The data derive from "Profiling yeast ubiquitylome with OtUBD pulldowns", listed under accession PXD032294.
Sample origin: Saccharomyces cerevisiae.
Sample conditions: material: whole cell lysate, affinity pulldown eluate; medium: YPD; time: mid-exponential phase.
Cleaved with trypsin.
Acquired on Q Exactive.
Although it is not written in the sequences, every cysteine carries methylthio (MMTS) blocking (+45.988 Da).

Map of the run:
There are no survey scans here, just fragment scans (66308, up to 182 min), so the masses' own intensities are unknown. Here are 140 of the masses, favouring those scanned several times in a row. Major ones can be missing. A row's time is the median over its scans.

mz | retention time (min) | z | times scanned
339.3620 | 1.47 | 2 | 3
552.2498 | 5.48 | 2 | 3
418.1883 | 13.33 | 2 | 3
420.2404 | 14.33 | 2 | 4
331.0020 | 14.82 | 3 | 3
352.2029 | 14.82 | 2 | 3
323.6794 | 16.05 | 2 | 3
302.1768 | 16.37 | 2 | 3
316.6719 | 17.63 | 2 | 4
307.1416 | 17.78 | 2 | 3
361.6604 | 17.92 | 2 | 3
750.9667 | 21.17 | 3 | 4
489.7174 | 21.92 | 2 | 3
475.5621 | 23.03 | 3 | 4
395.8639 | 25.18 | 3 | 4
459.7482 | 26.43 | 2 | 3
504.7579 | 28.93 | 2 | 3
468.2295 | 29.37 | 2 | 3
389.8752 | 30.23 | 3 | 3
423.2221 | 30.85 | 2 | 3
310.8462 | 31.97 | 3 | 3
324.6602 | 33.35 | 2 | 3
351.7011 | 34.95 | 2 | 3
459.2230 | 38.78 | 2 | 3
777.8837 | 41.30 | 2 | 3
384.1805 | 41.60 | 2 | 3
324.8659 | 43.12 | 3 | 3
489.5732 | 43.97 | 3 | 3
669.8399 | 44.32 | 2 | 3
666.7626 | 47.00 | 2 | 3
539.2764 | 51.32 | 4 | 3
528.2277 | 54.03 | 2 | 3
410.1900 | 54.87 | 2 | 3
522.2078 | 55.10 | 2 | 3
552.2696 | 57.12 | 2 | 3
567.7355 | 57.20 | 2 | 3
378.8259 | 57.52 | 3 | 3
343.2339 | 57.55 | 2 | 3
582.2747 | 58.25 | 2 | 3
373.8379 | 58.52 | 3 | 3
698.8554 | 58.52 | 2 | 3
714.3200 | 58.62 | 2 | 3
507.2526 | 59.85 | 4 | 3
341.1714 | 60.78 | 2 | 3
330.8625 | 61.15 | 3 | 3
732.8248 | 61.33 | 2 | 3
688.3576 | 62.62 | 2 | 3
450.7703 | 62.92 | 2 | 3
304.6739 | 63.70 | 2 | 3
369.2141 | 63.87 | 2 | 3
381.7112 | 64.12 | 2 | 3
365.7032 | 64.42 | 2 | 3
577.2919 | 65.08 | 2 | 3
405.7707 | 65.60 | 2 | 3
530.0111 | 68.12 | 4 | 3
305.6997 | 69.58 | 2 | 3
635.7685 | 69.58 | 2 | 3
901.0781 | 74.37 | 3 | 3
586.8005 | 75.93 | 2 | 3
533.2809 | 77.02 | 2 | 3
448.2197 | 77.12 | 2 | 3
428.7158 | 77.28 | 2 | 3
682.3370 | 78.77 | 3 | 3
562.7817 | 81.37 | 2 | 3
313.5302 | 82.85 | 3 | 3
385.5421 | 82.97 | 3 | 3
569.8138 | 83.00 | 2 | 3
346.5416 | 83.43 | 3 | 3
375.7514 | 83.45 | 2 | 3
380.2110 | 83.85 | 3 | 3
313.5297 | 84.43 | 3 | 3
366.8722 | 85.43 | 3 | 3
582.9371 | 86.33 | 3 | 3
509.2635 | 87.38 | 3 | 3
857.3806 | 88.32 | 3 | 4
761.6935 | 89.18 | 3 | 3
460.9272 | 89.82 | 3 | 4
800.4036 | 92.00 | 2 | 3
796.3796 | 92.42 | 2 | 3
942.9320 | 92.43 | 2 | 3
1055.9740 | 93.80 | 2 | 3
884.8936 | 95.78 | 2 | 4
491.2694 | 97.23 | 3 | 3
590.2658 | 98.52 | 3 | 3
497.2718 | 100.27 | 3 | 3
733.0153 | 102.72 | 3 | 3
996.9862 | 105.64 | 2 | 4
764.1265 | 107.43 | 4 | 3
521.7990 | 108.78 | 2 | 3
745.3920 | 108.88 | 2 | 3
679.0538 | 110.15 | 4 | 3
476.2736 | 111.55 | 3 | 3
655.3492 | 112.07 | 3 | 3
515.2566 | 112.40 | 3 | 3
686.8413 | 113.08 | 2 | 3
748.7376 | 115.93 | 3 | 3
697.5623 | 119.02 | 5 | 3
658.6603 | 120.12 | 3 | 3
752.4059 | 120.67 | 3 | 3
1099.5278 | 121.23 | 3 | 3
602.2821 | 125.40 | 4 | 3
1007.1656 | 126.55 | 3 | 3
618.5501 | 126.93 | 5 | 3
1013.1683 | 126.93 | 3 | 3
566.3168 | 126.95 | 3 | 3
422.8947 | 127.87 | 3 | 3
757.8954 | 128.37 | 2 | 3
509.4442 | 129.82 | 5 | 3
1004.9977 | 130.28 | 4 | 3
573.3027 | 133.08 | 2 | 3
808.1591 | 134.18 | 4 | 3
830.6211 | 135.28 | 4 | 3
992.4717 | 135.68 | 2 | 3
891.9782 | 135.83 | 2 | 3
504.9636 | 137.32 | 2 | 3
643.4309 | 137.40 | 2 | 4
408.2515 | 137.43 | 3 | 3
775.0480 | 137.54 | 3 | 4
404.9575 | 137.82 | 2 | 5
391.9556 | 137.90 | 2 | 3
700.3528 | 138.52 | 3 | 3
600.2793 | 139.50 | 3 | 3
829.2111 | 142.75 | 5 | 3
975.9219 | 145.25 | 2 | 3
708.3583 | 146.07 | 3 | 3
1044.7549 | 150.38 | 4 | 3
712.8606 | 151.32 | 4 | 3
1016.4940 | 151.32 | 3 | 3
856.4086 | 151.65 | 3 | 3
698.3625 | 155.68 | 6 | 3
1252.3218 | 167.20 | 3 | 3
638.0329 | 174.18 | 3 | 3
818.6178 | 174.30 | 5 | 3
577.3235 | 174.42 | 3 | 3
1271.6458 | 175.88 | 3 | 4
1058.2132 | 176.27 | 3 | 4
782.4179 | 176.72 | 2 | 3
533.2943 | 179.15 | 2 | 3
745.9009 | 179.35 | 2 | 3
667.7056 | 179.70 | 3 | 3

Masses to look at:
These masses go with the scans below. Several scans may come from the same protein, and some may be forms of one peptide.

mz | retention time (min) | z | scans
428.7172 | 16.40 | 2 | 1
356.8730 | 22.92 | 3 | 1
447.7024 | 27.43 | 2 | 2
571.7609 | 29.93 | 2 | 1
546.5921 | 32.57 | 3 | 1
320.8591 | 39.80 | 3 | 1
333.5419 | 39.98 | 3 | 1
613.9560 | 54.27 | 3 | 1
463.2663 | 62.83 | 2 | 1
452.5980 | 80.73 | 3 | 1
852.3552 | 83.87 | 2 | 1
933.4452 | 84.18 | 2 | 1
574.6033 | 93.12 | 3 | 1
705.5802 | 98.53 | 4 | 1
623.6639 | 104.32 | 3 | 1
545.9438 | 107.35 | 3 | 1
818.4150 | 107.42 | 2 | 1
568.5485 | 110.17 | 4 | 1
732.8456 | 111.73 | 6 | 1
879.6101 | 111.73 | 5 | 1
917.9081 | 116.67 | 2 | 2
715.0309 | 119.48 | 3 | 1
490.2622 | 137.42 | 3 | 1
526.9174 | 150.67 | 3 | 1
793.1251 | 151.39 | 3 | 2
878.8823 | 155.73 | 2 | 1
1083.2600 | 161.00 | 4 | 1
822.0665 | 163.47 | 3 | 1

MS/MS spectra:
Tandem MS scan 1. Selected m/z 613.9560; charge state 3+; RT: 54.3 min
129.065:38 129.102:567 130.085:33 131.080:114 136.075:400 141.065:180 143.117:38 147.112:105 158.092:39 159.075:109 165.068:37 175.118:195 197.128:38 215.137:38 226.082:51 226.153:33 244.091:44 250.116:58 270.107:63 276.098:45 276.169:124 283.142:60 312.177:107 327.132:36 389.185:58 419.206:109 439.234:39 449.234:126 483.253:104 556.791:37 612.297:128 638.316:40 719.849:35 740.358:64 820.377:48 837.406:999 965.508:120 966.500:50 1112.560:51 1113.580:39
Proposed peptide: GTENYYFKPQYHHR
Match confidence: 99%
From: Protein SEY1 (SEY1, Q99287)
Matched peaks: {"a2": 131.080, "imm Y": 136.075, "b2-H2O": 141.065, "y1-NH3": 158.092, "b2": 159.075, "y1": 175.118, "internal-EN-H2O": 226.082, "internal-KP": 226.153, "internal-EN": 244.091, "b3-H2O": 270.107, "internal-FK": 276.169, "y2": 312.177, "internal-YY": 327.132, "y6++": 419.206, "internal-YFK": 439.234, "y3": 449.234, "y7++": 483.253, "y8++": 556.791, "y4": 612.297, "y9++": 638.316, "y10++": 719.849, "y5": 740.358, "y6-NH3": 820.377, "y6": 837.406, "y7": 965.508, "y8": 1112.560}

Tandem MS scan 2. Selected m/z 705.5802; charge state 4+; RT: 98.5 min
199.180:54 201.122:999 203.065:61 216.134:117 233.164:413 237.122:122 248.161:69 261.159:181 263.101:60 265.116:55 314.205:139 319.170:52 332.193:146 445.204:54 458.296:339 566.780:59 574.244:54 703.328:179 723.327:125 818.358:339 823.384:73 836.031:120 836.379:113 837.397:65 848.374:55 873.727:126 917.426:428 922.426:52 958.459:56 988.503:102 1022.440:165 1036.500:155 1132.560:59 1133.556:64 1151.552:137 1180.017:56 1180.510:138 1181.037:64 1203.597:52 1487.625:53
Proposed peptide: SILFDSLSDHENEEASKVDNEQGQK
Match confidence: 90%
From: TATA-binding protein-associated factor MOT1 (MOT1, P32333)
Matched peaks: {"b2": 201.122, "internal-DS": 203.065, "internal-SK": 216.134, "internal-LF-CO": 233.164, "internal-LF": 261.159, "internal-FD": 263.101, "b3": 314.205, "y3": 332.193, "y10++": 566.780, "y6": 703.328, "y7": 818.358, "y22+++": 836.031, "y23+++": 873.727, "y8": 917.426, "y18++": 1022.440, "y10": 1132.560, "y10 13C": 1133.556, "y21++": 1180.017, "y21++ 13C": 1180.510, "y11": 1203.597}

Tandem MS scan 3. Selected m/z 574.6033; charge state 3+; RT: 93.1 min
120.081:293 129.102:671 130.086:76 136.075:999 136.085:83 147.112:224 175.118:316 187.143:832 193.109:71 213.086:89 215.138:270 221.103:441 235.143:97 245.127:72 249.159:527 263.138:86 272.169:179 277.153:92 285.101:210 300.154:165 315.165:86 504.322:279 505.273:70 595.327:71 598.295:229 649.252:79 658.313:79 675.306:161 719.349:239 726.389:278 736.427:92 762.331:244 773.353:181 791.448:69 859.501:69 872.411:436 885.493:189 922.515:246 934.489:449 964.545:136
Proposed peptide: M[+15.9949]HPDTDSPVKEFFR
Match confidence: 90%
From: Sodium/potassium exporting P-type ATPase 2 (ENA2, Q01896) (or a close relative)
Matched peaks: {"imm F": 120.081, "y1": 175.118, "b2-CH4SO": 221.103, "b2": 285.101, "y8++": 505.273, "y4": 598.295, "b6-CH4SO": 649.252, "y12++": 719.349, "y5": 726.389, "y7": 922.515}

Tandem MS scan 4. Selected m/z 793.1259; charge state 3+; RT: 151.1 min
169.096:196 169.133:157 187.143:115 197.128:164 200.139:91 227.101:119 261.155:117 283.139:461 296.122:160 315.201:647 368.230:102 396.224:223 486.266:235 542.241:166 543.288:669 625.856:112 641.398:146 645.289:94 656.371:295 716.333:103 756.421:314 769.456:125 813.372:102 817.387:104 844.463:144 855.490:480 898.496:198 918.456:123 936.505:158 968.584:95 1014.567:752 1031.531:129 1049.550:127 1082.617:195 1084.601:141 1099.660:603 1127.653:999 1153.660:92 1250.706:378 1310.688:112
Proposed peptide: no reliable match

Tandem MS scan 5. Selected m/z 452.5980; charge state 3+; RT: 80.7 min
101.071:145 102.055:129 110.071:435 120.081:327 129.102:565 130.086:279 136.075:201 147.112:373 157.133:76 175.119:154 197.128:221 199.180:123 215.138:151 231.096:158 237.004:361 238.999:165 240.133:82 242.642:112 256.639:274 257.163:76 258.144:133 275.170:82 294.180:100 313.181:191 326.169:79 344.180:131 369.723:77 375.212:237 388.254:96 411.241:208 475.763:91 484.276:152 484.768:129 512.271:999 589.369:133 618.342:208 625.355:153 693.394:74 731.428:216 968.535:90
Proposed peptide: RFAHILTELQK
Match confidence: 99%
From: Protein SEY1 (SEY1, Q99287)
Matched peaks: {"imm Q": 101.071, "imm E": 102.055, "imm H": 110.071, "imm F": 120.081, "y1-H2O": 129.102, "y1-NH3": 130.086, "y1": 147.112, "internal-LT-H2O": 197.128, "internal-LT": 215.138, "internal-TE": 231.096, "b4++": 256.639, "y2-NH3": 258.144, "y2": 275.170, "b5++": 313.181, "internal-LTE-H2O": 326.169, "internal-LTE": 344.180, "b6++": 369.723, "b3": 375.212, "y3": 388.254, "b7-H2O++": 411.241, "b8-H2O++": 475.763, "a4": 484.276, "b8++": 484.768, "b4": 512.271, "y5": 618.342, "b5": 625.355, "y6": 731.428, "b8": 968.535}

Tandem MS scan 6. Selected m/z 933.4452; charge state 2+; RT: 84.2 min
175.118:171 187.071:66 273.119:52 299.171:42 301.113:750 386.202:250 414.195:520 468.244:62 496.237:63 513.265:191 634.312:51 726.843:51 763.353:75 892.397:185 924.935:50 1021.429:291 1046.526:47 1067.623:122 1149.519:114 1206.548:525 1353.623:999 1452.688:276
Proposed peptide: DANLVFGKEEETSVGDR
Match confidence: 99%
From: Sodium/potassium exporting P-type ATPase 2 (ENA2, Q01896) (or a close relative)
Matched peaks: {"y1": 175.118, "b2": 187.071, "a3": 273.119, "internal-ANL": 299.171, "b3": 301.113, "a4": 386.202, "b4": 414.195, "b5-NH3": 496.237, "b5": 513.265, "y6": 634.312, "y13++": 726.843, "y7": 763.353, "y8": 892.397, "precursor-NH3++": 924.935, "y9": 1021.429, "y10": 1149.519, "y11": 1206.548, "y12": 1353.623, "y13": 1452.688}

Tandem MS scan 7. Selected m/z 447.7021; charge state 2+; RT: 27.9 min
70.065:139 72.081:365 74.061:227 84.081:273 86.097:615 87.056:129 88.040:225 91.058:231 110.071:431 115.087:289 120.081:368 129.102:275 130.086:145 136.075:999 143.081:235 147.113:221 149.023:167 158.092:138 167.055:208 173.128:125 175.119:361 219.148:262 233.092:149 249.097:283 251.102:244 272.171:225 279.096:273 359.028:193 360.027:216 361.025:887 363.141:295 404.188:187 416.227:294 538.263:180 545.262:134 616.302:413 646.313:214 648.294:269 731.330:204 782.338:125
Proposed peptide: YDAEGSPR
Match confidence: 99%
From: Protein SEY1 (SEY1, Q99287)
Matched peaks: {"imm P": 70.065, "imm D": 88.040, "imm Y": 136.075, "y1-NH3": 158.092, "y1": 175.119, "a2": 251.102, "y2": 272.171, "b2": 279.096, "y4": 416.227, "y5": 545.262, "y6": 616.302, "y7": 731.330}

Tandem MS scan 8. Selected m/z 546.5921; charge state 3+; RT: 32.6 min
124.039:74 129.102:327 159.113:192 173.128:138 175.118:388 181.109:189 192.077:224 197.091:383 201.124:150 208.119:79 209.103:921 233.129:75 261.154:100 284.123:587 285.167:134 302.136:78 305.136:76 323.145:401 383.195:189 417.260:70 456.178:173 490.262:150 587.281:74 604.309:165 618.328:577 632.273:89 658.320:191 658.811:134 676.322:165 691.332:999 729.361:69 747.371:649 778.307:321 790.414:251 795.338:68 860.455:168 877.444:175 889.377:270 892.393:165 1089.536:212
Proposed peptide: AHNPENDLESNNKR
Match confidence: 99%
From: Sodium/potassium exporting P-type ATPase 2 (ENA2, Q01896) (or a close relative)
Matched peaks: {"y1": 175.118, "a2": 181.109, "b2": 209.103, "b3-H2O": 305.136, "b3": 323.145, "y3": 417.260, "y5": 618.328, "y6-H2O": 729.361, "y6": 747.371, "b7": 778.307, "y7": 860.455}

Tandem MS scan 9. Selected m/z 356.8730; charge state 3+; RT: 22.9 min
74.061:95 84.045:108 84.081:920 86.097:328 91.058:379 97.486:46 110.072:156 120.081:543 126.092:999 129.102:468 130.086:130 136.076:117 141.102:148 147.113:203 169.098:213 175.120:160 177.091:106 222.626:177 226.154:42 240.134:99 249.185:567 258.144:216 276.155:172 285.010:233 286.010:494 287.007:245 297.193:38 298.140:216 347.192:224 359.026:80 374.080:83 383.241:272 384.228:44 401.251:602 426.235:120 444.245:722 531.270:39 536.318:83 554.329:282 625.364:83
Proposed peptide: unassigned

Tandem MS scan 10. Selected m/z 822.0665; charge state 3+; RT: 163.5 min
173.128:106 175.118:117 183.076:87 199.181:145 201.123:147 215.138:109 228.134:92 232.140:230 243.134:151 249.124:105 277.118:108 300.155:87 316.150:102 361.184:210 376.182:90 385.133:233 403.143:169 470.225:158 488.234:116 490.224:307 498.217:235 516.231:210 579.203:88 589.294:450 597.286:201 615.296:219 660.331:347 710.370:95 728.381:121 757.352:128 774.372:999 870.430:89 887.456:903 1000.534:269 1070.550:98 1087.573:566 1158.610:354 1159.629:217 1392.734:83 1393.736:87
Proposed peptide: EASDIVLSDDNFASILNAVEEGR
Match confidence: 99%
From: Sodium/potassium exporting P-type ATPase 2 (ENA2, Q01896) (or a close relative)
Matched peaks: {"internal-LS-CO": 173.128, "y1": 175.118, "b2-H2O": 183.076, "internal-LS": 201.123, "internal-LN": 228.134, "y2": 232.140, "internal-AVE": 300.155, "internal-SDI": 316.150, "y3": 361.184, "b4-H2O": 385.133, "b4": 403.143, "a5": 488.234, "y4": 490.224, "b5-H2O": 498.217, "b5": 516.231, "y5": 589.294, "b6-H2O": 597.286, "b6": 615.296, "y6": 660.331, "y13++": 710.370, "b7": 728.381, "y7-NH3": 757.352, "y7": 774.372, "y8-NH3": 870.430, "y8": 887.456, "y9": 1000.534, "y10-NH3": 1070.550, "y10": 1087.573, "y11": 1158.610}

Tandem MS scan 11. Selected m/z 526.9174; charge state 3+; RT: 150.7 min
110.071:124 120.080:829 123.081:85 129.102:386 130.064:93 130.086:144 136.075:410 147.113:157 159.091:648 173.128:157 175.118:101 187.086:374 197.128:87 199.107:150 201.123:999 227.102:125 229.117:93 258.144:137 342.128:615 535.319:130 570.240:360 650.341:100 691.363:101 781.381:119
Proposed peptide: DLPEDIDMDLFQK
Match confidence: 99%
From: Sodium/potassium exporting P-type ATPase 2 (ENA2, Q01896) (or a close relative)
Matched peaks: {"imm F": 120.080, "y1-H2O": 129.102, "y1-NH3": 130.086, "y1": 147.113, "internal-PE-CO": 199.107, "a2": 201.123, "internal-PE": 227.102, "b2": 229.117, "y2-NH3": 258.144, "internal-PED": 342.128, "y4": 535.319, "b5": 570.240, "y5": 650.341, "y6": 781.381}

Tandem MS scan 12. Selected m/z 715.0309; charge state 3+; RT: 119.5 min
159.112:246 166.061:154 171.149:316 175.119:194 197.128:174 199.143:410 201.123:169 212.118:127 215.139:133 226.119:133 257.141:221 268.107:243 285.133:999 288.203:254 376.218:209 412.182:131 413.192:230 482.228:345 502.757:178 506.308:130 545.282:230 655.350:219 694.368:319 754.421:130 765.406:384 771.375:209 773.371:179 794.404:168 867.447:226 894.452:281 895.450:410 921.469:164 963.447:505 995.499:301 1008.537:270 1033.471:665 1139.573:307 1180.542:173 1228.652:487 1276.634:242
Proposed peptide: FHQAGINVHMLTGDFVGTAK
Match confidence: 90%
From: Sodium/potassium exporting P-type ATPase 2 (ENA2, Q01896) (or a close relative)
Matched peaks: {"y2-NH3": 201.123, "a2": 257.141, "b2": 285.133, "y4": 376.218, "b3": 413.192, "b9++": 502.757, "y8": 794.404, "b8": 867.447, "y9": 895.450, "y18-NH3++": 921.469, "y10": 1008.537, "y11": 1139.573, "y12": 1276.634}

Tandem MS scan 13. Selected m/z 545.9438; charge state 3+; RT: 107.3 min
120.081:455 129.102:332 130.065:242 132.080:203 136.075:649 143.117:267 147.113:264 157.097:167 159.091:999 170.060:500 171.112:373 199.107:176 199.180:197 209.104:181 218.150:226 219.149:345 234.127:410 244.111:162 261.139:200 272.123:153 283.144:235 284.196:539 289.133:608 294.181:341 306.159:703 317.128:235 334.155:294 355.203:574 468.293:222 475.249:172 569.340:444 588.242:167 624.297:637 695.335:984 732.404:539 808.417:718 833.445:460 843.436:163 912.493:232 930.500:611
Proposed peptide: WFVGDTPTYTIHAK
Match confidence: 99%
From: Beta-glucan synthesis-associated protein KRE6 (KRE6, P32486)
Matched peaks: {"imm F": 120.081, "y1-H2O": 129.102, "imm Y": 136.075, "y1": 147.113, "internal-VG": 157.097, "imm W": 159.091, "internal-TP": 199.107, "internal-HA": 209.104, "y2": 218.150, "internal-VGD": 272.123, "a2": 306.159, "b2": 334.155, "y4": 468.293, "y5": 569.340, "y6": 732.404, "y7": 833.445, "y8-H2O": 912.493, "y8": 930.500}
Likely co-fragmented peptide: GLILAGSADFK [z=2] - b2 171.112, b3 284.196, y2 294.181, y6 624.297, y7 695.335, y8 808.417

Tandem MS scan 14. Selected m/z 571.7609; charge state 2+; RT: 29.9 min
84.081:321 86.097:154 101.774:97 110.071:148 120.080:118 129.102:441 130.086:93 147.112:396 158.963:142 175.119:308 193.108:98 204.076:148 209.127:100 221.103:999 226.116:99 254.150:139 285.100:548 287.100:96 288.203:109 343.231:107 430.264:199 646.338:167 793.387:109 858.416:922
Relative to scan 3, this peptide measures about 579.28 Da lighter. The peaks in common include that scan's b2. Shifted by that mass: scan 3's y5 to 147.112 (y1 here), y7 to 343.231 (y3 here).
Proposed peptide: M[+15.9949]HPDTDSPVK
Match confidence: 99%
From: Sodium/potassium exporting P-type ATPase 2 (ENA2, Q01896) (or a close relative)
Matched peaks: {"imm K-NH3": 84.081, "imm H": 110.071, "y1-H2O": 129.102, "y1-NH3": 130.086, "y1": 147.112, "b2-CH4SO": 221.103, "b2": 285.100, "y3": 343.231, "y4": 430.264, "y6": 646.338, "y8": 858.416}

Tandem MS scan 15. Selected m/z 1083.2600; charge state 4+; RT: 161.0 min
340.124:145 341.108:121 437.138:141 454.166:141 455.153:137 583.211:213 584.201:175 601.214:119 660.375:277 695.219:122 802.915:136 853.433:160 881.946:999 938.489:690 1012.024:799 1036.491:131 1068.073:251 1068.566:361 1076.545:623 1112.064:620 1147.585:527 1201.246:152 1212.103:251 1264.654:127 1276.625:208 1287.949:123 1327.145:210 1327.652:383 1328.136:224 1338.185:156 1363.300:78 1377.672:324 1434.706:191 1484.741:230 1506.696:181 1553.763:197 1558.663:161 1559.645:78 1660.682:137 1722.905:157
Proposed peptide: ENNNEEFNAYHTLTTEEAAEFIGTSLTEGLTQDESLRR
Match confidence: 90%
From: Sodium/potassium exporting P-type ATPase 2 (ENA2, Q01896) (or a close relative)
Matched peaks: {"b3-H2O": 340.124, "b3-NH3": 341.108, "b4-H2O": 454.166, "b4-NH3": 455.153, "b5-H2O": 583.211, "b5": 601.214, "y5": 660.375, "y14++": 802.915, "y15++": 853.433, "y16++": 881.946, "y17++": 938.489, "y18++": 1012.024, "y19++": 1076.545, "y20++": 1112.064, "y21++": 1147.585, "y22++": 1212.103, "y23++": 1276.625, "y24++": 1327.145, "y24++ 13C": 1327.652, "y25++": 1377.672, "y27++": 1484.741, "b13-H2O": 1558.663, "b13-NH3": 1559.645, "b14-NH3": 1660.682}

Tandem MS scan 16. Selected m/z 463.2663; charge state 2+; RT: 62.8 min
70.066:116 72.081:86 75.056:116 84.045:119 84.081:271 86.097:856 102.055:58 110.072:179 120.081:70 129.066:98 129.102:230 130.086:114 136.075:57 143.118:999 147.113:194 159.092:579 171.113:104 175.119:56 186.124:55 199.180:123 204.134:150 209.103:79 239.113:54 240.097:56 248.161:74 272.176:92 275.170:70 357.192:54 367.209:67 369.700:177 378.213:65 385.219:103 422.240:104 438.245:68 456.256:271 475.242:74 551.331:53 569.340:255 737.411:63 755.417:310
Proposed peptide: GIWLAHTK
Match confidence: 99%
From: Protein SEY1 (SEY1, Q99287)
Matched peaks: {"imm K-NH3": 84.081, "imm L/I": 86.097, "imm H": 110.072, "y1-H2O": 129.102, "y1-NH3": 130.086, "a2": 143.118, "y1": 147.113, "imm W": 159.092, "b2": 171.113, "internal-AH": 209.103, "internal-HT": 239.113, "y2": 248.161, "b3": 357.192, "y3-H2O": 367.209, "y6-NH3++": 369.700, "y6++": 378.213, "y3": 385.219, "y4-H2O": 438.245, "y4": 456.256, "y5-H2O": 551.331, "y5": 569.340, "y6-H2O": 737.411, "y6": 755.417}

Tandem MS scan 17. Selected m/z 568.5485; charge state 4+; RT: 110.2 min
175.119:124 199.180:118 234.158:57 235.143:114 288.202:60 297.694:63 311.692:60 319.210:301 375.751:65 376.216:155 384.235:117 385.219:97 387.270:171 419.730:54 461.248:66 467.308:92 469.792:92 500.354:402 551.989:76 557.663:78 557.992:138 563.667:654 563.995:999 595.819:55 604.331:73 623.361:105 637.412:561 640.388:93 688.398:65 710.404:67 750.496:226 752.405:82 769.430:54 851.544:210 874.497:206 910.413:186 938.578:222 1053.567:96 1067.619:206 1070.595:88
Proposed peptide: KFHQAGINVHMLTGDFVGTAK
Match confidence: 60%
From: Sodium/potassium exporting P-type ATPase 2 (ENA2, Q01896) (or a close relative), if the peptide is right
Matched peaks: {"y4": 376.216}

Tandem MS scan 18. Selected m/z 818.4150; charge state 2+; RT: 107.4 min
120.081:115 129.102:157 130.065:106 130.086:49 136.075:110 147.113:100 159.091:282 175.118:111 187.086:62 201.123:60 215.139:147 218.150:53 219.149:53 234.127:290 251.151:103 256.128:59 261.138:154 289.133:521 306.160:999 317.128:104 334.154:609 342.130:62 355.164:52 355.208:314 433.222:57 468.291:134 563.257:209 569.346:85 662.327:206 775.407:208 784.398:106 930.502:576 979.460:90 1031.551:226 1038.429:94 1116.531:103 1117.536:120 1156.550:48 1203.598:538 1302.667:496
The same neutral mass as scan 13, in a different charge state and at about the same time. Recurring here: that scan's b2, y1, y2, y4 and y8.
Proposed peptide: WFVGDTPTYTIHAK
Match confidence: 99%
From: Beta-glucan synthesis-associated protein KRE6 (KRE6, P32486)
Matched peaks: {"imm F": 120.081, "y1-H2O": 129.102, "y1-NH3": 130.086, "imm Y": 136.075, "y1": 147.113, "imm W": 159.091, "y2-NH3": 201.123, "internal-TI": 215.139, "y2": 218.150, "internal-IH": 251.151, "a2": 306.160, "b2": 334.154, "y3": 355.208, "b3": 433.222, "y4": 468.291, "y8": 930.502, "y9": 1031.551, "y11": 1203.598, "y12": 1302.667}

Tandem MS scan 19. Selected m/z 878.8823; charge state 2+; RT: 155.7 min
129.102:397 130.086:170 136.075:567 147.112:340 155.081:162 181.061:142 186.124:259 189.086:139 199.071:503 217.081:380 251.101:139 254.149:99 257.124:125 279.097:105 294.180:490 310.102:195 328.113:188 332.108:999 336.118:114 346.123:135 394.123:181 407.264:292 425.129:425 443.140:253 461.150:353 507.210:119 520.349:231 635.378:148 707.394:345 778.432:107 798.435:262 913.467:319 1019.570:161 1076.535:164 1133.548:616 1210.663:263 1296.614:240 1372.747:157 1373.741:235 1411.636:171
Proposed peptide: [+42.0106]-SSEDYGYDYDLLFK
Match confidence: 99%
From: GTP-binding protein YPT31/YPT8 (YPT31, P38555)
Matched peaks: {"y1-H2O": 129.102, "y1-NH3": 130.086, "imm Y": 136.075, "y1": 147.112, "a2": 189.086, "b2-H2O": 199.071, "b2": 217.081, "internal-DY-CO": 251.101, "internal-DY": 279.097, "y2": 294.180, "b3-H2O": 328.113, "internal-SED": 332.108, "internal-DYG": 336.118, "b3": 346.123, "internal-DYD": 394.123, "y3": 407.264, "b4-H2O": 443.140, "b4": 461.150, "internal-DYDL": 507.210, "y4": 520.349, "y5": 635.378, "y6": 798.435, "y7": 913.467, "y8": 1076.535, "y9": 1133.548, "y10": 1296.614, "y11": 1411.636}

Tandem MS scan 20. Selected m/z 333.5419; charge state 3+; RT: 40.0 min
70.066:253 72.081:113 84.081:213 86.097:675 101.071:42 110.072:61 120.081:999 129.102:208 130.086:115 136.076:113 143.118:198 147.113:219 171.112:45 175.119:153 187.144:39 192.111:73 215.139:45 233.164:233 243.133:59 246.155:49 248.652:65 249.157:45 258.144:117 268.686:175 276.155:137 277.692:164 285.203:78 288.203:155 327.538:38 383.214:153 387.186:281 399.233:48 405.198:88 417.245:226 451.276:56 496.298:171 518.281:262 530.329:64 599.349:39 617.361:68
Proposed peptide: RKPSIELR
Match confidence: 99%
From: V-type proton ATPase subunit f (YPR170W-B, P0C5R9)
Matched peaks: {"imm P": 70.066, "imm K-NH3": 84.081, "imm L/I": 86.097, "y1": 175.119, "b2": 285.203, "y2": 288.203, "precursor-H2O+++": 327.538, "y3-H2O": 399.233, "y3": 417.245, "b4-H2O": 451.276, "y4": 530.329, "y5-H2O": 599.349, "y5": 617.361}

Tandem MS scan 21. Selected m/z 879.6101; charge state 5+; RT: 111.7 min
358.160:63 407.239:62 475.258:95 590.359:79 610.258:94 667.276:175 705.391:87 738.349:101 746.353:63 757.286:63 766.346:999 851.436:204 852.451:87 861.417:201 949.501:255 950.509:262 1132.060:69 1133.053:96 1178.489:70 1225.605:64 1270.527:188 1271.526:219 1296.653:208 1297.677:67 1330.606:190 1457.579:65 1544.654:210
Proposed peptide: STNQSNENDQSSLSQHNEKPGSAQFEHIAEFPFDSTVKR isolated at M+3
Match confidence: 30%
Could also be: STN[+0.9840]QSNENDQSSLSQHNEKPGSAQFEHIAEFPFDSTVKR isolated at M+2, probability 5%; STNQSNENDQSSLSQHN[+0.9840]EKPGSAQFEHIAEFPFDSTVKR isolated at M+2, probability 5%; STNQSNEN[+0.9840]DQSSLSQHNEKPGSAQFEHIAEFPFDSTVKR isolated at M+2, probability 5%
Deamidation and a 13C precursor both add about 1 Da.
From: Sodium/potassium exporting P-type ATPase 2 (ENA2, Q01896) (or a close relative), if the peptide is right
Matched peaks (first sequence): {"y8++": 475.258, "y5": 590.359, "y6": 705.391, "y7": 852.451, "y8": 949.501, "y8 13C": 950.509, "y20++": 1132.060, "y10": 1225.605, "y11": 1296.653, "b36+++": 1330.606}

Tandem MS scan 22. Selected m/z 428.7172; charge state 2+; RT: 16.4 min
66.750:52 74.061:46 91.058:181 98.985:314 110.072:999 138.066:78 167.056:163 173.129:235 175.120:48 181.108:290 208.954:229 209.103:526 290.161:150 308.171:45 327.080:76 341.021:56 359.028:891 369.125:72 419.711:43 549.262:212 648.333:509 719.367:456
Proposed peptide: HAVSEGTR
Match confidence: 99%
From: Histone H2B.2 (HTB2, P02294) (or a close relative)
Matched peaks: {"imm T": 74.061, "imm H": 110.072, "y1": 175.120, "a2": 181.108, "b2": 209.103, "b3-H2O": 290.161, "b3": 308.171, "precursor-H2O++": 419.711, "y5": 549.262, "y6": 648.333, "y7": 719.367}

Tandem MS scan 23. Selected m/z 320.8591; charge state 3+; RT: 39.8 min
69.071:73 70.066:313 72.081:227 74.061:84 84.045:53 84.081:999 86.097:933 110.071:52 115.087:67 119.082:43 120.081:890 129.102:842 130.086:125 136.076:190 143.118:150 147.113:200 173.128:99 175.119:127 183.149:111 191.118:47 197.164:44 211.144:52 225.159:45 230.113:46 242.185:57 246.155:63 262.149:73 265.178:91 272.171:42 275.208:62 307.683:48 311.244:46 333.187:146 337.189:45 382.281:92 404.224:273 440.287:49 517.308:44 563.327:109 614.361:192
Proposed peptide: FAKPIAASR
Match confidence: 99%
From: TATA-binding protein-associated factor MOT1 (MOT1, P32333)
Matched peaks: {"imm P": 70.066, "imm K-NH3": 84.081, "imm L/I": 86.097, "imm F": 120.081, "y1": 175.119, "internal-PI-CO": 183.149, "a2": 191.118, "internal-PI": 211.144, "internal-AAS": 230.113, "y2": 262.149, "y6++": 307.683, "y3": 333.187, "y4": 404.224, "y5": 517.308, "y6": 614.361}

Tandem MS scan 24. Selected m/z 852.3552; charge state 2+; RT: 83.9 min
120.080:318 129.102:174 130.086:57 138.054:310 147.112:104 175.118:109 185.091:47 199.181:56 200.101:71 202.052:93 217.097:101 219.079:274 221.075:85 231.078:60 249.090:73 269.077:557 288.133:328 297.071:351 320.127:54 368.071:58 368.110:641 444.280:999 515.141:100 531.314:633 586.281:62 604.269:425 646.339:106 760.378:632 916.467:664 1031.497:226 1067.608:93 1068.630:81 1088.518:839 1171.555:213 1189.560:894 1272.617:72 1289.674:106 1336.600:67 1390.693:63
Proposed peptide: FCAM[+15.9949]TGDGVNDSPSLK
Match confidence: 99%
From: Sodium/potassium exporting P-type ATPase 2 (ENA2, Q01896) (or a close relative)
Matched peaks: {"imm F": 120.080, "y1-H2O": 129.102, "y1-NH3": 130.086, "y1": 147.112, "internal-SP": 185.091, "internal-AM[+15.9949]": 219.079, "internal-M[+15.9949]T-H2O": 231.078, "internal-M[+15.9949]T": 249.090, "a2": 269.077, "b2": 297.071, "internal-AM[+15.9949]T": 320.127, "b3": 368.110, "y4": 444.280, "b4": 515.141, "y5": 531.314, "y12-H2O++": 586.281, "y6": 646.339, "y7": 760.378, "y9": 916.467, "y10": 1031.497, "y11": 1088.518, "y12-H2O": 1171.555, "y12": 1189.560, "y13": 1336.600}

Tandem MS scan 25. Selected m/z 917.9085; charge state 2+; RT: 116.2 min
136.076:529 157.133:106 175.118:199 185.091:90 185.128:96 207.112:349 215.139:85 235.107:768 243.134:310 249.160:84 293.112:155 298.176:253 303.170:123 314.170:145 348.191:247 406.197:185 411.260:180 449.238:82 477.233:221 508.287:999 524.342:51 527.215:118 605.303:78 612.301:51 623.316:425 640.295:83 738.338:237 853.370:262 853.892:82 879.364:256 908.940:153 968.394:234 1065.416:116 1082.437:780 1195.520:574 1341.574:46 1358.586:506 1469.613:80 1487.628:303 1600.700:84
Proposed peptide: YAIEYLNDDDN[+0.9840]GYIR
Match confidence: 99%
From: Beta-glucan synthesis-associated protein KRE6 (KRE6, P32486) (or a close relative)
Matched peaks: {"imm Y": 136.076, "internal-AI-CO": 157.133, "y1": 175.118, "internal-AI": 185.128, "a2": 207.112, "internal-IE-CO": 215.139, "b2": 235.107, "internal-IE": 243.134, "internal-EY": 293.112, "internal-AIE": 314.170, "b3": 348.191, "internal-IEY": 406.197, "a4": 449.238, "b4": 477.233, "y4": 508.287, "a5": 612.301, "y5": 623.316, "b5": 640.295, "y6": 738.338, "y7": 853.370, "y8": 968.394, "y9-NH3": 1065.416, "y9": 1082.437, "y10": 1195.520, "y11": 1358.586, "y12-H2O": 1469.613, "y12": 1487.628, "y13": 1600.700}

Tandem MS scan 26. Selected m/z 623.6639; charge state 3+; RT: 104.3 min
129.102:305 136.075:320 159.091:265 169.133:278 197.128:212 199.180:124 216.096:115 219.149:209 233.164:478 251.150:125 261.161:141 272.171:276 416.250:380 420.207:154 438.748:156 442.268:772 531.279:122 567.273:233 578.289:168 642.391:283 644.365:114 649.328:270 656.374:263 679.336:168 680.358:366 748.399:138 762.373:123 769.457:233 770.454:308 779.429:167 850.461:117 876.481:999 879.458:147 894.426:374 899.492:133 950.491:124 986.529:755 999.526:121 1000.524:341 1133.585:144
Proposed peptide: KQSTAYTNVPVIFSGEK
Match confidence: 90%
From: Altered inheritance of mitochondria protein 20 (AIM20, P40451)
Matched peaks: {"y1-H2O": 129.102, "imm Y": 136.075, "y4": 420.207, "y8++": 438.748, "y5": 567.273, "b6": 679.336, "y6": 680.358, "b7-H2O": 762.373, "y7": 779.429, "y8": 876.481, "b8": 894.426}

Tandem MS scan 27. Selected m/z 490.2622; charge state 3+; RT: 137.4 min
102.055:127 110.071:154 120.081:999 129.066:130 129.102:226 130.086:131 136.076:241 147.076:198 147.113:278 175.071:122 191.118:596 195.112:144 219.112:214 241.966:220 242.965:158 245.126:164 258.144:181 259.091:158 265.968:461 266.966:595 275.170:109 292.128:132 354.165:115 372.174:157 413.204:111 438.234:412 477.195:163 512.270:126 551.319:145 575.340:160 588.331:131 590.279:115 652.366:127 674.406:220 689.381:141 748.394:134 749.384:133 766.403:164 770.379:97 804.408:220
Proposed peptide: AFEELINTIYQK
Match confidence: 99%
From: GTP-binding protein YPT31/YPT8 (YPT31, P38555)
Matched peaks: {"imm E": 102.055, "imm F": 120.081, "y1-H2O": 129.102, "y1-NH3": 130.086, "imm Y": 136.076, "y1": 147.113, "a2": 191.118, "b2": 219.112, "y2-NH3": 258.144, "internal-EE": 259.091, "y2": 275.170, "internal-YQ": 292.128, "internal-EEL-H2O": 354.165, "internal-EEL": 372.174, "y3": 438.234, "b4": 477.195, "y4": 551.319, "b5": 590.279, "y5": 652.366, "y6-H2O": 748.394, "y6-NH3": 749.384, "y6": 766.403}

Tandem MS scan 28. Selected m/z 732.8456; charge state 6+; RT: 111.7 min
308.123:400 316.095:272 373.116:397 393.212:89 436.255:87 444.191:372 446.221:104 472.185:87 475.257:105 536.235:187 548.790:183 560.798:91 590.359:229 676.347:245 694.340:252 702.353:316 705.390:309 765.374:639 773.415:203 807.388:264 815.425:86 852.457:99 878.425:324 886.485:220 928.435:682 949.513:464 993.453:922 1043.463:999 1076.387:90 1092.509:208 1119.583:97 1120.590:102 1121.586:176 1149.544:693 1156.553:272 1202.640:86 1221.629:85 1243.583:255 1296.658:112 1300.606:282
Proposed peptide: STNQSNENDQSSLSQHNEKPGSAQFEHIAEFPFDSTVKR isolated at M+1
Match confidence: 50%
From: Sodium/potassium exporting P-type ATPase 2 (ENA2, Q01896) (or a close relative), if the peptide is right
Matched peaks: {"y8++": 475.257, "y9++": 548.790, "y5": 590.359, "y6": 705.390, "y7": 852.457, "y8": 949.513, "y11": 1296.658}

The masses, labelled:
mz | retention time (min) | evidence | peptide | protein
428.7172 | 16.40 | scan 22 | HAVSEGTR | HTB2 (or a close relative)
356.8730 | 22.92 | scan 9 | not assigned | -
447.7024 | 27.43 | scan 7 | YDAEGSPR | SEY1
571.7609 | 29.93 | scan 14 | M[+15.9949]HPDTDSPVK | ENA2 (or a close relative)
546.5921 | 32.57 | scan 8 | AHNPENDLESNNKR | ENA2 (or a close relative)
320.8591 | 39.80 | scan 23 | FAKPIAASR | MOT1
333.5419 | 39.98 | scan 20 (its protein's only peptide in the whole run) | RKPSIELR | YPR170W-B (rests on one peptide)
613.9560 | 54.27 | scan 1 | GTENYYFKPQYHHR | SEY1
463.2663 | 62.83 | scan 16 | GIWLAHTK | SEY1
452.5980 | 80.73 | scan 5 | RFAHILTELQK | SEY1
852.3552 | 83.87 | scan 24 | FCAM[+15.9949]TGDGVNDSPSLK | ENA2 (or a close relative)
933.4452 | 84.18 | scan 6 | DANLVFGKEEETSVGDR | ENA2 (or a close relative)
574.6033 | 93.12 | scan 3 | M[+15.9949]HPDTDSPVKEFFR | ENA2 (or a close relative)
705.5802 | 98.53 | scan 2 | SILFDSLSDHENEEASKVDNEQGQK | MOT1
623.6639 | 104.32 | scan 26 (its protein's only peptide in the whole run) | KQSTAYTNVPVIFSGEK | AIM20 (rests on one peptide)
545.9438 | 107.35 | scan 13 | WFVGDTPTYTIHAK | KRE6
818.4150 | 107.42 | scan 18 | WFVGDTPTYTIHAK | KRE6
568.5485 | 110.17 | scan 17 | KFHQAGINVHMLTGDFVGTAK (uncertain) | ENA2 (or a close relative), if the peptide is right
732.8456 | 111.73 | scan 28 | STNQSNENDQSSLSQHNEKPGSAQFEHIAEFPFDSTVKR isolated at M+1 (only a guess) | ENA2 (or a close relative), if the peptide is right
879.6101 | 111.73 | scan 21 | STNQSNENDQSSLSQHNEKPGSAQFEHIAEFPFDSTVKR isolated at M+3 (only a guess) | ENA2 (or a close relative), if the peptide is right
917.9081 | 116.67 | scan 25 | YAIEYLNDDDN[+0.9840]GYIR | KRE6 (or a close relative)
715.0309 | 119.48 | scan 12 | FHQAGINVHMLTGDFVGTAK | ENA2 (or a close relative)
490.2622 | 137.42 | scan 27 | AFEELINTIYQK | YPT31
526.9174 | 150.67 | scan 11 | DLPEDIDMDLFQK | ENA2 (or a close relative)
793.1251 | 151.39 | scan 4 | not assigned | -
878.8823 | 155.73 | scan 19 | [+42.0106]-SSEDYGYDYDLLFK | YPT31
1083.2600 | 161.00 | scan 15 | ENNNEEFNAYHTLTTEEAAEFIGTSLTEGLTQDESLRR | ENA2 (or a close relative)
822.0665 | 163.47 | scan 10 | EASDIVLSDDNFASILNAVEEGR | ENA2 (or a close relative)

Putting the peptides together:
- Scans 1, 5, 7 and 16: 4 peptides of Protein SEY1 (SEY1, Q99287). These scans cover residues 77-84, 253-266, 570-577 and 643-653 of its 776 residues.
- Scans 2 and 23: 2 peptides of TATA-binding protein-associated factor MOT1 (MOT1, P32333). These scans cover residues 1062-1086 and 1469-1477 of its 1867 residues.
- Scans 3, 6, 8, 10, 11, 12, 14, 15 and 24: 9 peptides of Sodium/potassium exporting P-type ATPase 2 (ENA2, Q01896). These scans cover residues 8-45, 189-205, 441-453, 662-681, 751-766, 784-806, 971-984 and 1056-1069 of its 1091 residues. Each could also come from a close relative. Scans 17, 21 and 28 may belong here too.
- Scans 13, 18 and 25: 2 peptides of Beta-glucan synthesis-associated protein KRE6 (KRE6, P32486). These scans cover residues 579-607 of its 720 residues. 1 of the peptides could also come from a close relative.
- Scans 19 and 27: 2 peptides of GTP-binding protein YPT31/YPT8 (YPT31, P38555). These scans cover residues 2-15 and 166-177 of its 223 residues.